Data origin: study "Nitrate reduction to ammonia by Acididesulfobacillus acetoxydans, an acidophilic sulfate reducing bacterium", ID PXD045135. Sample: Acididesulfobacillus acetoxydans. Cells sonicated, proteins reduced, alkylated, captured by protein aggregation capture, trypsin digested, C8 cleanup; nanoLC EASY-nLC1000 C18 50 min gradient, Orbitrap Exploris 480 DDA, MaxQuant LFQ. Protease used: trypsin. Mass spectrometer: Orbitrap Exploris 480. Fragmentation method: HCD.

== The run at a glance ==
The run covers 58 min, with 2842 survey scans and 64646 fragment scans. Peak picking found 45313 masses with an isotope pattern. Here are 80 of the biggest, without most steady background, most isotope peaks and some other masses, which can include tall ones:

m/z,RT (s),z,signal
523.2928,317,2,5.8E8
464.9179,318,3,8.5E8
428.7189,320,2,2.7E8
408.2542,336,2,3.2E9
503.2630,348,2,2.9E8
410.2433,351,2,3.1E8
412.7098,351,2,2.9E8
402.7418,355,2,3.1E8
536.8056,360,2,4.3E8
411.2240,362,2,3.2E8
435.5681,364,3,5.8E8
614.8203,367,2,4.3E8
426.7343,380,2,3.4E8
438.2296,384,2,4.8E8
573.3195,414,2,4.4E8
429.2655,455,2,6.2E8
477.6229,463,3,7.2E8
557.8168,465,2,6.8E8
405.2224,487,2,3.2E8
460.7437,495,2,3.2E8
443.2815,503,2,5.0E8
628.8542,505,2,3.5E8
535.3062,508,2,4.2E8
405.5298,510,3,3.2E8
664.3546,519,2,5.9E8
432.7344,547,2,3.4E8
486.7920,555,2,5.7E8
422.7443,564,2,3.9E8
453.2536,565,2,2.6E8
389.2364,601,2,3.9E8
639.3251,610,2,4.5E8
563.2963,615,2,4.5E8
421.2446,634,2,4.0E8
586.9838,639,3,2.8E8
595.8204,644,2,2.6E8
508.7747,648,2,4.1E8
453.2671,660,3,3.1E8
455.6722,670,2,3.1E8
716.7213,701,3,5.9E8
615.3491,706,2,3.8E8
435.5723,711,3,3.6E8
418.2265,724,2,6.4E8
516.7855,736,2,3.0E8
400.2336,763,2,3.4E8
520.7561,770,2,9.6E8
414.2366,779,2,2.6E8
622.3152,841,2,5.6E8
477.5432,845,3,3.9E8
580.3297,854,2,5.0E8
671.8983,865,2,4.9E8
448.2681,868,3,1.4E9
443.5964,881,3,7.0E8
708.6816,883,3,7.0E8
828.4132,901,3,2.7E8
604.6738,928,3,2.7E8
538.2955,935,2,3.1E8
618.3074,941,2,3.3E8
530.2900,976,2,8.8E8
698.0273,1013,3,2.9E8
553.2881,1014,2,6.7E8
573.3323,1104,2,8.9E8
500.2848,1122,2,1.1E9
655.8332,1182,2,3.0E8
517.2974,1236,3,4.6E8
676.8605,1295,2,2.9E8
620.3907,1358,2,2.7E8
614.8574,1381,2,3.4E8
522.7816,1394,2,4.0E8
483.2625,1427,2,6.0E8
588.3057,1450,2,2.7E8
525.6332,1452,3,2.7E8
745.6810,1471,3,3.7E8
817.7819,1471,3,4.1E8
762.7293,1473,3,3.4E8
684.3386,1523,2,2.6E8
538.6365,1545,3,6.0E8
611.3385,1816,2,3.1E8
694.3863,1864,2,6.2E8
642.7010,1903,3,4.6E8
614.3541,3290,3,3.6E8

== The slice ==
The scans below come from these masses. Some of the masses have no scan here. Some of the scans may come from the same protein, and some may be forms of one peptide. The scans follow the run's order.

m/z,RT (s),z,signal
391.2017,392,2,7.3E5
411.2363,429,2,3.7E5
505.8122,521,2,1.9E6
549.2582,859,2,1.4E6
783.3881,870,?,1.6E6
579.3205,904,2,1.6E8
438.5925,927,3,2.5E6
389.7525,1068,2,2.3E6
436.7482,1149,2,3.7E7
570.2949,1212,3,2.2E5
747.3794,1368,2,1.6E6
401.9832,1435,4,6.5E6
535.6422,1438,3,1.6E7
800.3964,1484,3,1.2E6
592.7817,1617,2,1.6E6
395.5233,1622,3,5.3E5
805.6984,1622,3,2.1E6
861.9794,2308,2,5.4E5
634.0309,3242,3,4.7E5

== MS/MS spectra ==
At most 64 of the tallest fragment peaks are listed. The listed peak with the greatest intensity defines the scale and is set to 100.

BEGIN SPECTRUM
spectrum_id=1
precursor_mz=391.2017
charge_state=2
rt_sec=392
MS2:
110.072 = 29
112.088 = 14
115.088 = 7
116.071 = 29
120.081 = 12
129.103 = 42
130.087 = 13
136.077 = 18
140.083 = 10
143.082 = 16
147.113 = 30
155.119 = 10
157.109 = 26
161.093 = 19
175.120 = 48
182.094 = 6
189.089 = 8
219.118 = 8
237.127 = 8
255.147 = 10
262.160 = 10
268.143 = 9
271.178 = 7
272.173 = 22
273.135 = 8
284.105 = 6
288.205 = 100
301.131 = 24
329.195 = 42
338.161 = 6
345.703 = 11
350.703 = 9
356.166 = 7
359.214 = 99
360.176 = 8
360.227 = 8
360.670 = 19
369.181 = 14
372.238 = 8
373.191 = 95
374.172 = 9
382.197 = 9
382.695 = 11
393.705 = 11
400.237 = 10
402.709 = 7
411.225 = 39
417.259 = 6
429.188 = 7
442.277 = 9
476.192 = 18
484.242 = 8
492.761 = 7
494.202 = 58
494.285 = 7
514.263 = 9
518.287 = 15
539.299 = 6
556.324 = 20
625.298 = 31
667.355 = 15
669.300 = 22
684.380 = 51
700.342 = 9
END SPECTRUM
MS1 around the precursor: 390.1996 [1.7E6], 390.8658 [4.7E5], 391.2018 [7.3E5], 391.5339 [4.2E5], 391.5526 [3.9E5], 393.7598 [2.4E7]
Likeliest peptide: unassigned

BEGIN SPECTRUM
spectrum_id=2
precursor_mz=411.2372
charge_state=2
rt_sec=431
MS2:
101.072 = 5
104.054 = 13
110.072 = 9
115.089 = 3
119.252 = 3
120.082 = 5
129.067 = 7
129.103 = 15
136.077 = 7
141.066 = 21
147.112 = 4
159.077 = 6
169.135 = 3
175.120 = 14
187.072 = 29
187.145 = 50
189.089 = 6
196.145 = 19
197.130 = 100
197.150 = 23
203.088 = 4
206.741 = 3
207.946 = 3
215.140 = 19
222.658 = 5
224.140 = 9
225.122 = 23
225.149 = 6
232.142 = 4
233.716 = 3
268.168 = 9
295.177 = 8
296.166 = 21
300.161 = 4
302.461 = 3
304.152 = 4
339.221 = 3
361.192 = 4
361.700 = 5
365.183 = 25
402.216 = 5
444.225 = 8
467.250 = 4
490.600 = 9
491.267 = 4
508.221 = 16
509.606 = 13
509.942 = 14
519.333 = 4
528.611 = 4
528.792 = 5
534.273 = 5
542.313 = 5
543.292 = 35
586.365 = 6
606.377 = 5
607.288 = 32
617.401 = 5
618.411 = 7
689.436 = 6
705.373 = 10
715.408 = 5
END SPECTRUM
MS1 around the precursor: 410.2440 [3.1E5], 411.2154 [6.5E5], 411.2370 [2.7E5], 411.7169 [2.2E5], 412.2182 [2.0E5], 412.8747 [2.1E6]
Likeliest peptide: not identified

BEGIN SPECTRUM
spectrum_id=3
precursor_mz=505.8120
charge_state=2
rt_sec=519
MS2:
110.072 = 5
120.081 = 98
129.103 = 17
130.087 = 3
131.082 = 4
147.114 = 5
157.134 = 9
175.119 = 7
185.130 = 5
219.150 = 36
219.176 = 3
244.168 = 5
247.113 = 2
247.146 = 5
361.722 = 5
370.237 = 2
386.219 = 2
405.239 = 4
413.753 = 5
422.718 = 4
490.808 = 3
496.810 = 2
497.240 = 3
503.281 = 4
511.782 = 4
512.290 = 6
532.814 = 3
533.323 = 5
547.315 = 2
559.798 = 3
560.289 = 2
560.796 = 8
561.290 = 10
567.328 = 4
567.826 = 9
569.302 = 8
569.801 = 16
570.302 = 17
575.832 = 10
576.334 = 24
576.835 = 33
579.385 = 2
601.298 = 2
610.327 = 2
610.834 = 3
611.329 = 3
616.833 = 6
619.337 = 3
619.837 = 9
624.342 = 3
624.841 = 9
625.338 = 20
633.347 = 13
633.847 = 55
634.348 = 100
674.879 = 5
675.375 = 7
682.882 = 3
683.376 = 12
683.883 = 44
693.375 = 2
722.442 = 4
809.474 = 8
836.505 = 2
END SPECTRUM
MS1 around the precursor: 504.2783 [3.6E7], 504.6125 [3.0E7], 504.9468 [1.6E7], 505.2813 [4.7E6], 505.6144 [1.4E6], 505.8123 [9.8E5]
Likeliest peptide: AISPIRPTR
ID confidence: probable
Not ruled out: none
Fragment annotation:
175.12 → y1
370.24 → y6(2+)
413.75 → y7(2+)
185.13 → b2
836.51 → b8
722.44 → y6-NH3
361.72 → y6-NH3(2+)
809.47 → y7-NH3
405.24 → y7-NH3(2+)
157.13 → a2
244.17 → a3
496.81 → precursor-H2O(2+)

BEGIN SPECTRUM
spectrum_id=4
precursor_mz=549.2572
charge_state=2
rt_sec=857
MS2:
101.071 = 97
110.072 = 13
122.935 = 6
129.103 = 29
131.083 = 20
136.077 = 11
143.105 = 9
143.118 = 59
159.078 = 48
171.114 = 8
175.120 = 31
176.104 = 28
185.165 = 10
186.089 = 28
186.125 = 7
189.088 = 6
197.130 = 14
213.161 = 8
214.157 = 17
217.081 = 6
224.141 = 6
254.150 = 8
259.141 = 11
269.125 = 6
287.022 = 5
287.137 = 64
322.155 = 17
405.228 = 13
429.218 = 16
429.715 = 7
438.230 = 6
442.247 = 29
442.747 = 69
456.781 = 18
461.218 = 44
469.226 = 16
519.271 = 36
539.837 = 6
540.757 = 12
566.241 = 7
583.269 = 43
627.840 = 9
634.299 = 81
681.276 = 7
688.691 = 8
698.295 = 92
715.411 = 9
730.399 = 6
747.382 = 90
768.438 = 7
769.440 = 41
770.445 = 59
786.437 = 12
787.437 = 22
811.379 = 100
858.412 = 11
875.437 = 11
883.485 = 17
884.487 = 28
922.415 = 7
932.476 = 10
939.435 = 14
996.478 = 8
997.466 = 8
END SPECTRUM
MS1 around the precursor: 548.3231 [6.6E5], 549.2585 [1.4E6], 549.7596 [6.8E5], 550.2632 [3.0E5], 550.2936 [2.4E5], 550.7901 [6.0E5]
Likeliest peptide: TGQLDNFM[Oxidation]R
ID confidence: confident
Not ruled out: none
Fragment annotation:
175.12 → y1
322.16 → y2
469.23 → y3
583.27 → y4
698.30 → y5
811.38 → y6
939.44 → y7
159.08 → b2
287.14 → b3
405.23 → y3-CH4SO
519.27 → y4-CH4SO
566.24 → y4-NH3
634.30 → y5-CH4SO
681.28 → y5-NH3
747.38 → y6-CH4SO
875.44 → y7-CH4SO
922.42 → y7-NH3
461.22 → y7-H2O(2+)
269.13 → b3-H2O
131.08 → a2
259.14 → a3
101.07 → Imm-Q

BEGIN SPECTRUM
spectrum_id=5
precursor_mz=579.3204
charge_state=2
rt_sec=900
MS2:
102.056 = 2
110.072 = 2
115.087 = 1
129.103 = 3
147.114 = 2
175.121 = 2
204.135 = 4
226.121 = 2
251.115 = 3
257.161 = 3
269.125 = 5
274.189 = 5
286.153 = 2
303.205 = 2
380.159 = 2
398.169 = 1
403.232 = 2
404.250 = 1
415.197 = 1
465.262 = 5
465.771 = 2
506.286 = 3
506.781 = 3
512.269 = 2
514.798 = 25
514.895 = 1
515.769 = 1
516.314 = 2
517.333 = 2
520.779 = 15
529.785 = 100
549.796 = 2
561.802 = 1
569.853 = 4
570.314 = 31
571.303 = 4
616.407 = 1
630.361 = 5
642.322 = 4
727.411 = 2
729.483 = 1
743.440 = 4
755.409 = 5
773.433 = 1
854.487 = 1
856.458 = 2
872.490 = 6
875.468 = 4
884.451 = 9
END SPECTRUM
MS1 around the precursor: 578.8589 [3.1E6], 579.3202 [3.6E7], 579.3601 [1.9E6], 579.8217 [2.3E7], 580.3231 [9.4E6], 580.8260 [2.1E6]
Likeliest peptide: ERELNIERV
ID confidence: confident
Not ruled out: none
Fragment annotation:
274.19 → y2
403.23 → y3
516.31 → y4
630.36 → y5
743.44 → y6
872.49 → y7
514.80 → y8(2+)
286.15 → b2
415.20 → b3
642.32 → b5
755.41 → b6
884.45 → b7
520.78 → b8(2+)
257.16 → y2-NH3
854.49 → y7-H2O
506.29 → y8-NH3(2+)
269.13 → b2-NH3
398.17 → b3-NH3
512.27 → b8-NH3(2+)
102.06 → a1
727.41 → a6
856.46 → a7
570.31 → precursor-H2O(2+)
Probable second peptide in the scan: QGNKLVLTVGK/2 at m/z 578.86, with y1 147.11, y2 204.14, y3 303.21, y4 404.25, y5 517.33, y6 616.41

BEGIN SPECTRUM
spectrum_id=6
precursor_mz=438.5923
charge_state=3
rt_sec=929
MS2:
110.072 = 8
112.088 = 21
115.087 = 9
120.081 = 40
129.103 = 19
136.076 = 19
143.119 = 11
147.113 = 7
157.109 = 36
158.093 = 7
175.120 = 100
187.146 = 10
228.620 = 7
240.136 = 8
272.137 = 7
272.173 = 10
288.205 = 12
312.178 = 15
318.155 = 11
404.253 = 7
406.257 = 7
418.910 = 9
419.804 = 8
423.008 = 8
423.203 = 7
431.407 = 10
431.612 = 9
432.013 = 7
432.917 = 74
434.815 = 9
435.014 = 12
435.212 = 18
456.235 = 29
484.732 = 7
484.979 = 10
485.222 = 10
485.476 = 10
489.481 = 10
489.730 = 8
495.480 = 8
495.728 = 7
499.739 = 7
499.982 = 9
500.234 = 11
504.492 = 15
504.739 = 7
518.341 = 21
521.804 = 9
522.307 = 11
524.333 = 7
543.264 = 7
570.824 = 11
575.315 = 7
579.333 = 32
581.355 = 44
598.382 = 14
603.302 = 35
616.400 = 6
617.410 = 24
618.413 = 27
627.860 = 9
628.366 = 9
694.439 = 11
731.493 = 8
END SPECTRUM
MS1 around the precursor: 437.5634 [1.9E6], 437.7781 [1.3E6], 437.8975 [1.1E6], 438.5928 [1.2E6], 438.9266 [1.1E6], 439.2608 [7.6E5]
Likeliest peptide: RNQGFLGIRPR
ID confidence: confident
Not ruled out: none
Fragment annotation:
175.12 → y1
272.17 → y2
598.38 → y5
522.31 → y9(2+)
579.33 → y10(2+)
456.24 → b4
228.62 → b4(2+)
603.30 → b5
521.80 → b9(2+)
157.11 → y1-H2O
158.09 → y1-NH3
524.33 → y4-NH3
581.36 → y5-NH3
694.44 → y6-NH3
570.82 → y10-NH3(2+)
432.92 → precursor-NH3(3+)
112.09 → Imm-R-NH3
120.08 → Imm-F

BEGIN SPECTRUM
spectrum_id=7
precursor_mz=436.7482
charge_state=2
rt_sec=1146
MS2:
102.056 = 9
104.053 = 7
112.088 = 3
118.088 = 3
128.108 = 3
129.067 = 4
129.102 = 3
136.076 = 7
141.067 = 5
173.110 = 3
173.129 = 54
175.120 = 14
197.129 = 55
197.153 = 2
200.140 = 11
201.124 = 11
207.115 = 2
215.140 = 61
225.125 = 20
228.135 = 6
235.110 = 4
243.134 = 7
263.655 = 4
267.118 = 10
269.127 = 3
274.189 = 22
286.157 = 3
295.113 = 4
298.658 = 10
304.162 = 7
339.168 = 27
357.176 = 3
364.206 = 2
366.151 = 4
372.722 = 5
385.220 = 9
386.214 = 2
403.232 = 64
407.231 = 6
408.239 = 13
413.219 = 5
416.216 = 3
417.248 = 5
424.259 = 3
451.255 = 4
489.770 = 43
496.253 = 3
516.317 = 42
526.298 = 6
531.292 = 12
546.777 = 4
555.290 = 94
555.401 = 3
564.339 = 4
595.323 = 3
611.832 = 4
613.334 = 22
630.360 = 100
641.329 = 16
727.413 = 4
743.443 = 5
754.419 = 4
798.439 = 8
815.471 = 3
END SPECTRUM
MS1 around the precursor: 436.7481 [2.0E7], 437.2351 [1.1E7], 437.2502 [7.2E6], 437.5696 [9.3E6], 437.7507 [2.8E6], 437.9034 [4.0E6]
Compared with scan 5, this peptide measures about 285.14 Da lighter. Shared peaks include that scan's y2, y3, y4, y5 and y6. Moved by the same mass: scan 5's b5 to 357.18 (b3 here).
Likeliest peptide: ELNIERV
ID confidence: confident
Not ruled out: none
Fragment annotation:
118.09 → y1
274.19 → y2
403.23 → y3
516.32 → y4
630.36 → y5
743.44 → y6
243.13 → b2
357.18 → b3
385.22 → y3-H2O
613.33 → y5-NH3
225.13 → b2-H2O
339.17 → b3-H2O
102.06 → a1
215.14 → a2
200.14 → int. LN-CO
228.14 → int. LN
112.09 → Imm-R-NH3

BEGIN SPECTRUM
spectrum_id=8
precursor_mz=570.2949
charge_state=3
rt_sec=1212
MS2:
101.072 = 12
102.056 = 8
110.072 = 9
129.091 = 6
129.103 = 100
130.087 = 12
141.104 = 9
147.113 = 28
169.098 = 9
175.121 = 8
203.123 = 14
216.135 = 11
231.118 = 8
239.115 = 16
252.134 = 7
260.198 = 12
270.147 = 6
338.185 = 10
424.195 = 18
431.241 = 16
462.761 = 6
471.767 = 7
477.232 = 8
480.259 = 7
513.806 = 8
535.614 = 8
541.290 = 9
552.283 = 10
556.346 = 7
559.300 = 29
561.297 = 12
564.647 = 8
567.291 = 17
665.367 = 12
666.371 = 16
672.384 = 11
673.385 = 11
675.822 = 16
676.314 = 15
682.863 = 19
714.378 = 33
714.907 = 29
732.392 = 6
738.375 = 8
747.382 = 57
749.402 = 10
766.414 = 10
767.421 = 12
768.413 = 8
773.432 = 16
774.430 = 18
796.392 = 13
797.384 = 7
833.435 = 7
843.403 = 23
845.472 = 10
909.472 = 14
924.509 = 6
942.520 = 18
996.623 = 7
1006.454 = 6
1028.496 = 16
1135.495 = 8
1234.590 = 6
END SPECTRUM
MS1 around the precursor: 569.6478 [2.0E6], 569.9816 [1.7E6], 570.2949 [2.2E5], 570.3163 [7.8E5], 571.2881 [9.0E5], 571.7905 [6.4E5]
Likeliest peptide: SKEFRDLTDEEVLK
ID confidence: probable
Not ruled out: none
Fragment annotation:
147.11 → y1
260.20 → y2
732.39 → y6
833.44 → y7
682.86 → y11(2+)
747.38 → y12(2+)
541.29 → y13(3+)
216.14 → b2
675.82 → b11(2+)
129.10 → y1-H2O
130.09 → y1-NH3
714.38 → y6-H2O
738.38 → y12-H2O(2+)
480.26 → b8-H2O(2+)
102.06 → Imm-E
Probable second peptide in the scan: THVVDLTPATIQANAR/3 at m/z 569.65, with y1 175.12, b2 239.12, b3 338.19, y4 431.24, b5 552.28, y5 559.30, b6 665.37, y6 672.38, b7 766.41, y7 773.43

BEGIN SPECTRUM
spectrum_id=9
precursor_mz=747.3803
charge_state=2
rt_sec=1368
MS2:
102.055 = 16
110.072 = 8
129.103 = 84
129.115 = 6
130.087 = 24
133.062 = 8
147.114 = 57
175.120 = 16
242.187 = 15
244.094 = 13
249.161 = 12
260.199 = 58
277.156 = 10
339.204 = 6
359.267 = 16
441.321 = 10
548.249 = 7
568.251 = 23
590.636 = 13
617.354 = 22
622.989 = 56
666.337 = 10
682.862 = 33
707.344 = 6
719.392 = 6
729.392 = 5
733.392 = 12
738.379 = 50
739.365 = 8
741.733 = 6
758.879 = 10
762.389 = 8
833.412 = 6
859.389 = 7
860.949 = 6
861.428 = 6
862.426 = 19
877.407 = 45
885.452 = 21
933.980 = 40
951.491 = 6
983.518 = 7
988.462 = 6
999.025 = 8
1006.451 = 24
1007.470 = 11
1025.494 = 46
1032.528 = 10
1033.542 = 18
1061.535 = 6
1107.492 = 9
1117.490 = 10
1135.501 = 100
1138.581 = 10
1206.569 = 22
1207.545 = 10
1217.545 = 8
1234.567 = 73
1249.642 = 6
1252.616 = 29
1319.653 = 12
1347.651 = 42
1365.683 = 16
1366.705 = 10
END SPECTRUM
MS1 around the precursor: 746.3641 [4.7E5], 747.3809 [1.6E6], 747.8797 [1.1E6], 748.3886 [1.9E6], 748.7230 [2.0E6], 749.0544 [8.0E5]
Relative to scan 8, the neutral mass is about 215.12 Da lighter. Recurring here: that scan's y1, y2 and y11(2+). Moved by the same mass, divided by the ion's charge: that scan's b11(2+) to 568.25 (b9(2+) here).
Likeliest peptide: EFRDLTDEEVLK
ID confidence: confident
Not ruled out: none
Fragment annotation:
147.11 → y1
260.20 → y2
359.27 → y3
617.35 → y5
1061.54 → y9
682.86 → y11(2+)
548.25 → b4
762.39 → b6
877.41 → b7
1006.45 → b8
1135.50 → b9
568.25 → b9(2+)
1234.57 → b10
1347.65 → b11
129.10 → y1-H2O
130.09 → y1-NH3
242.19 → y2-H2O
859.39 → b7-H2O
1117.49 → b9-H2O
1217.55 → b10-NH3
102.06 → a1
1206.57 → a10
1319.65 → a11
738.38 → precursor-H2O(2+)
129.12 → Imm-R

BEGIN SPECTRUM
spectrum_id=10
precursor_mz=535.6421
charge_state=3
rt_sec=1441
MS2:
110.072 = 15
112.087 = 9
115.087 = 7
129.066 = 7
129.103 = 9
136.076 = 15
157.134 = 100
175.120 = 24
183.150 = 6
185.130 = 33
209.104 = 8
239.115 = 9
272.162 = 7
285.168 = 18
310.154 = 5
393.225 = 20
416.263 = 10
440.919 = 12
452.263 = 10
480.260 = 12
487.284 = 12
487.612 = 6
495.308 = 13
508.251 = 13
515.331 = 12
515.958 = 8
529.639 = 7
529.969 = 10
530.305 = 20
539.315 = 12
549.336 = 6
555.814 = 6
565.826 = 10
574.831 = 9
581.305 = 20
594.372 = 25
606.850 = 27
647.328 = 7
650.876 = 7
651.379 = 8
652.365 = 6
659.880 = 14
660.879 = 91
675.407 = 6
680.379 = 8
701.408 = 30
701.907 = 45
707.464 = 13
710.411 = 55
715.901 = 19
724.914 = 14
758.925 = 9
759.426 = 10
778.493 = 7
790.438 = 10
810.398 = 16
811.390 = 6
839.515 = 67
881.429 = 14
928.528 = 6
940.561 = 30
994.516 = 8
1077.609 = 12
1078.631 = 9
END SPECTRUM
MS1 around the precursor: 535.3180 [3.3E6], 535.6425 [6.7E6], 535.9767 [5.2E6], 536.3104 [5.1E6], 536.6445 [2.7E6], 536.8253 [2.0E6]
Likeliest peptide: AGRPLVLAYRDFAR
ID confidence: confident
Not ruled out: none
Fragment annotation:
175.12 → y1
393.23 → y3
508.25 → y4
555.81 → y9(2+)
660.88 → y11(2+)
440.92 → y11(3+)
129.07 → b2
285.17 → b3
495.31 → b5
594.37 → b6
707.46 → b7
778.49 → b8
549.34 → b10(2+)
606.85 → b11(2+)
680.38 → b12(2+)
715.90 → b13(2+)
647.33 → y5-NH3
810.40 → y6-NH3
881.43 → y7-NH3
994.52 → y8-NH3
652.37 → y11-NH3(2+)
758.93 → y13-NH3(2+)
529.64 → precursor-H2O(3+)
529.97 → precursor-NH3(3+)
112.09 → Imm-R-NH3
136.08 → Imm-Y
759.43 → y13-NH3(2+) M+1

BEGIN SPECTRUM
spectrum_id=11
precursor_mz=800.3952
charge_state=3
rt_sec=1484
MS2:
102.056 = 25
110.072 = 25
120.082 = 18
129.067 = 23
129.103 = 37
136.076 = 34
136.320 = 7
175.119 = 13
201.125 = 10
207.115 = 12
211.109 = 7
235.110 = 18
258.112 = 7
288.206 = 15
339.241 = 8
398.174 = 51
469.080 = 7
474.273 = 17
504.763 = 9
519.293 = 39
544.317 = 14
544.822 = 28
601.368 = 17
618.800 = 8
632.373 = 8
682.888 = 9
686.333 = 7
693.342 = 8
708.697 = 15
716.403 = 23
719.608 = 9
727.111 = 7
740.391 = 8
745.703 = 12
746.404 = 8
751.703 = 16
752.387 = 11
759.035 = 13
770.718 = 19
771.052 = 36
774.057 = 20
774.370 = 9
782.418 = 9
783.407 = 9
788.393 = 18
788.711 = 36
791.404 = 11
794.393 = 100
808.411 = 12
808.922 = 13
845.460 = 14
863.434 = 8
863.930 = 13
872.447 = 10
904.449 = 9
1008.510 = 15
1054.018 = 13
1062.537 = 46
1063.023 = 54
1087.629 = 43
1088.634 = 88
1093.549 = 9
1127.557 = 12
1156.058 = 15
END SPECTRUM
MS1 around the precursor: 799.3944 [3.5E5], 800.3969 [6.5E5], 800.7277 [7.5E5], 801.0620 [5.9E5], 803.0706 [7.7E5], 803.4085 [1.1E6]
Likeliest peptide: none found

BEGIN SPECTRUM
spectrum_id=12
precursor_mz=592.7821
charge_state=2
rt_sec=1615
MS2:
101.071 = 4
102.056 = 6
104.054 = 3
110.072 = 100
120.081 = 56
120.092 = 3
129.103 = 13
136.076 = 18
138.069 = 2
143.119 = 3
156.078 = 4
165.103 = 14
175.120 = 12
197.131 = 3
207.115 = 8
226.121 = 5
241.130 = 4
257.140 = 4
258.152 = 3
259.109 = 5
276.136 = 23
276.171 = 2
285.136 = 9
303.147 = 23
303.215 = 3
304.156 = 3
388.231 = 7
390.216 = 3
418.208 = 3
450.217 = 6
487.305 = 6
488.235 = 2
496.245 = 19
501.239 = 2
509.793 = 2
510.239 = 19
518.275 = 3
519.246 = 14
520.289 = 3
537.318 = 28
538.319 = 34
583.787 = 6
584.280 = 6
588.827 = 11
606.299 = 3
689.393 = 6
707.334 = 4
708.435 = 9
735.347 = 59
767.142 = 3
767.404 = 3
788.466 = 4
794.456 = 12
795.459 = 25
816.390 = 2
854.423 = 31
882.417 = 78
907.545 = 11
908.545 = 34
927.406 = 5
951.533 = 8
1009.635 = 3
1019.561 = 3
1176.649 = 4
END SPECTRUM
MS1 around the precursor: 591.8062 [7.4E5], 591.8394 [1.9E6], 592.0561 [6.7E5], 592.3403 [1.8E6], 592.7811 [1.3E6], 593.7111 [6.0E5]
Likeliest peptide: TRGFGSEFHF
ID confidence: confident
Not ruled out: none
Fragment annotation:
303.15 → y2
450.22 → y3
927.41 → y8
606.30 → b6
735.35 → b7
882.42 → b8
510.24 → b9(2+)
285.14 → y2-H2O
241.13 → b2-NH3
501.24 → b9-H2O(2+)
854.42 → a8
102.06 → Imm-E
110.07 → Imm-H
120.08 → Imm-F

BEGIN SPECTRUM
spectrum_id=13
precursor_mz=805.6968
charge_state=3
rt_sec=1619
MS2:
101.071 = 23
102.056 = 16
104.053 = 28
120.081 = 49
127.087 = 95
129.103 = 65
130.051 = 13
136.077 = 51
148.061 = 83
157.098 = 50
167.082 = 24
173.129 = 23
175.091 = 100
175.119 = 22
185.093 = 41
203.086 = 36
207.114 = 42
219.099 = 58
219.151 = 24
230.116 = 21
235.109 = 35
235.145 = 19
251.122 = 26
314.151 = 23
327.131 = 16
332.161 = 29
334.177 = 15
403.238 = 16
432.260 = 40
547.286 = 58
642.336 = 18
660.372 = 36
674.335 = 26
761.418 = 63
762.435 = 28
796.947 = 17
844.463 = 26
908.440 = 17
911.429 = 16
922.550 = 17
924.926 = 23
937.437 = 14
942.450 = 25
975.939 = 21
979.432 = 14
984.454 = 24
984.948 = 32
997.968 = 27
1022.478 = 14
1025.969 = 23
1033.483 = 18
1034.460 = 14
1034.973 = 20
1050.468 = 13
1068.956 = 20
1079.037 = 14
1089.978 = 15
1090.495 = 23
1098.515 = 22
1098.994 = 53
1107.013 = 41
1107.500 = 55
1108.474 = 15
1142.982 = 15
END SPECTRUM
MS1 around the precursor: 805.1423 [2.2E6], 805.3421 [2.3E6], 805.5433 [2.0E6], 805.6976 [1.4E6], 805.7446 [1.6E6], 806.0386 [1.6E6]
Likeliest peptide: AMGGYDLRDAGKFMNGPGETQAE
ID confidence: probable
Not ruled out: none
Fragment annotation:
148.06 → y1
219.10 → y2
1107.01 → y21(2+)
203.09 → b2
979.43 → b9
1050.47 → b10
1107.50 → b11
984.45 → b19(2+)
1034.97 → b20(2+)
1098.99 → b21(2+)
130.05 → y1-H2O
911.43 → b18-NH3(2+)
975.94 → b19-NH3(2+)
1025.97 → b20-H2O(2+)
1089.98 → b21-H2O(2+)
1090.50 → b21-NH3(2+)
175.09 → a2
1022.48 → a10
101.07 → Imm-Q
102.06 → Imm-E
104.05 → Imm-M
120.08 → Imm-F
136.08 → Imm-Y
984.95 → b19(2+) M+1

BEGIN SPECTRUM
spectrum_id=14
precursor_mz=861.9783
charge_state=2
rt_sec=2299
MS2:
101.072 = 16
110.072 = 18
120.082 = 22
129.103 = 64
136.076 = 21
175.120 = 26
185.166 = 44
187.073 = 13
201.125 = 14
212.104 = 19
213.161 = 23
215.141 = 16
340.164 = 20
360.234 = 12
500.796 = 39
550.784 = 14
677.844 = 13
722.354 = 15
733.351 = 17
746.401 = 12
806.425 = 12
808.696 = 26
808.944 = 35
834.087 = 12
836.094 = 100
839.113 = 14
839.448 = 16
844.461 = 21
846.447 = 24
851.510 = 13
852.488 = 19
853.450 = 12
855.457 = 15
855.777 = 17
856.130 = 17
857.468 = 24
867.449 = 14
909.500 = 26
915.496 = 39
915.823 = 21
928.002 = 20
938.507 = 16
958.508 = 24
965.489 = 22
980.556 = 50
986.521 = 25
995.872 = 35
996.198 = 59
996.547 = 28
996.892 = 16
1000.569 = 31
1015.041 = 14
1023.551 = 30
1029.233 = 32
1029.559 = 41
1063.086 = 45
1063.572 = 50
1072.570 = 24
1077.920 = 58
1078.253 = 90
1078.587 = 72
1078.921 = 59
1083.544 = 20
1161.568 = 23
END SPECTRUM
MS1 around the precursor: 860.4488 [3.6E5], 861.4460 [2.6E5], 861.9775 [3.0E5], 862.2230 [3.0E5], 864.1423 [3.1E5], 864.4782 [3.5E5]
Likeliest peptide: not identified

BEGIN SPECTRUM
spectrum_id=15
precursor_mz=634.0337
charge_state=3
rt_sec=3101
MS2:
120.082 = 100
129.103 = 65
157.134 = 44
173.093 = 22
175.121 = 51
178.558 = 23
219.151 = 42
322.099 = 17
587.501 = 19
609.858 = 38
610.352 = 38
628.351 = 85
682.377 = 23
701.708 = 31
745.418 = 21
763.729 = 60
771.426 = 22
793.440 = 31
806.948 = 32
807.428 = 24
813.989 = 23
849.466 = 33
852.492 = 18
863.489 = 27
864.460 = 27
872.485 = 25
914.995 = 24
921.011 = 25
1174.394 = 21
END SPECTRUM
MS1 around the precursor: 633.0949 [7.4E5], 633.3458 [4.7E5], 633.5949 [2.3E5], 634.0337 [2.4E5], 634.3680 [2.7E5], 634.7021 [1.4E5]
Likeliest peptide: RLWPEAVFRDISAAIR
ID confidence: probable
Not ruled out: none
Fragment annotation:
175.12 → y1
745.42 → y7
609.86 → y11(2+)
872.49 → y15(2+)
682.38 → b5
852.49 → b7
771.43 → b13(2+)
806.95 → b14(2+)
863.49 → b15(2+)
807.43 → y14-NH3(2+)
628.35 → precursor-NH3(3+)
120.08 → Imm-F

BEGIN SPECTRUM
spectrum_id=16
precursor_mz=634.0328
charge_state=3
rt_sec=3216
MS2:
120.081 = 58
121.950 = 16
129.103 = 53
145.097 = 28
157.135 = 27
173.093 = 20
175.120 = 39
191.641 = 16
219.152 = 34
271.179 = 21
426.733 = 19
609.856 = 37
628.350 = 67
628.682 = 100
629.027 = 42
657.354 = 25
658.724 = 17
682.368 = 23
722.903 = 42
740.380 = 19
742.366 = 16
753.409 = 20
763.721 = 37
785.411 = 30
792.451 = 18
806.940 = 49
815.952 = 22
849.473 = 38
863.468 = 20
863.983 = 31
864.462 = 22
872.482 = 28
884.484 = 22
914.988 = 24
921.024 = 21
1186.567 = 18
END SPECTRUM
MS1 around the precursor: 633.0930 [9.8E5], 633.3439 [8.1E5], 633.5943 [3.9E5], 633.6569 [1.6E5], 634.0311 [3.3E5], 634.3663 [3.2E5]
The same precursor as scan 15, but 2 min later. The peaks in common include that scan's b5, b14(2+), y1, y11(2+) and y15(2+).
Likeliest peptide: RLWPEAVFRDISAAIR
ID confidence: probable
Not ruled out: none
Fragment annotation:
175.12 → y1
609.86 → y11(2+)
722.90 → y13(2+)
815.95 → y14(2+)
872.48 → y15(2+)
682.37 → b5
753.41 → b6
426.73 → b7(2+)
806.94 → b14(2+)
863.47 → b15(2+)
271.18 → y2-NH3
884.48 → y8-NH3
863.98 → y15-NH3(2+)
628.35 → precursor-NH3(3+)
120.08 → Imm-F
628.68 → precursor-NH3(3+) M+1

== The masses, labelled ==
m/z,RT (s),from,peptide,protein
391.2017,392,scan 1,unassigned,-
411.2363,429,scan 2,unassigned,-
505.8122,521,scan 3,AISPIRPTR,Uncharacterized protein (A0A8S0WEY0)
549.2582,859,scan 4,TGQLDNFM[Oxidation]R,rpmC
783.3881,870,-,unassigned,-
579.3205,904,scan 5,ERELNIERV,rpmC
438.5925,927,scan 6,RNQGFLGIRPR,CorA-like Mg2+ transporter protein (A0A8S0W3W7)
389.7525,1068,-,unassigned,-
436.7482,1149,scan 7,ELNIERV,rpmC
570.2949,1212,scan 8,SKEFRDLTDEEVLK,rpmC
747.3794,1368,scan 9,EFRDLTDEEVLK,rpmC
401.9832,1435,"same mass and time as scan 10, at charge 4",AGRPLVLAYRDFAR,"Creatinase/Aminopeptidase P/Spt16, N-terminal (A0A8S0XV61)"
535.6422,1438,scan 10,AGRPLVLAYRDFAR,"Creatinase/Aminopeptidase P/Spt16, N-terminal (A0A8S0XV61)"
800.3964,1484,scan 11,unassigned,-
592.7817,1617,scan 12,TRGFGSEFHF,"Creatinase/Aminopeptidase P/Spt16, N-terminal (A0A8S0XV61)"
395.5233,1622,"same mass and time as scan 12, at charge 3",TRGFGSEFHF,"Creatinase/Aminopeptidase P/Spt16, N-terminal (A0A8S0XV61)"
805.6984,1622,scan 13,AMGGYDLRDAGKFMNGPGETQAE,Molybdopterin molybdenumtransferase (A0A8S0W7T0)
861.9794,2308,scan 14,unassigned,-
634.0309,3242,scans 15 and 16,RLWPEAVFRDISAAIR,"Creatinase/Aminopeptidase P/Spt16, N-terminal (A0A8S0XV61)"

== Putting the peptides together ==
- Scans 4, 5, 7, 8 and 9: 5 peptides of Large ribosomal subunit protein uL29 (rpmC, A0A8S0W6U4). These scans cover residues 3-16, 34-42 and 59-67 of its 67 residues.
- Scans 10, 12, 15 and 16: 3 peptides of Creatinase/Aminopeptidase P/Spt16, N-terminal (DEACI_0686, A0A8S0XV61). These scans cover residues 52-65, 115-130 and 190-199 of its 411 residues.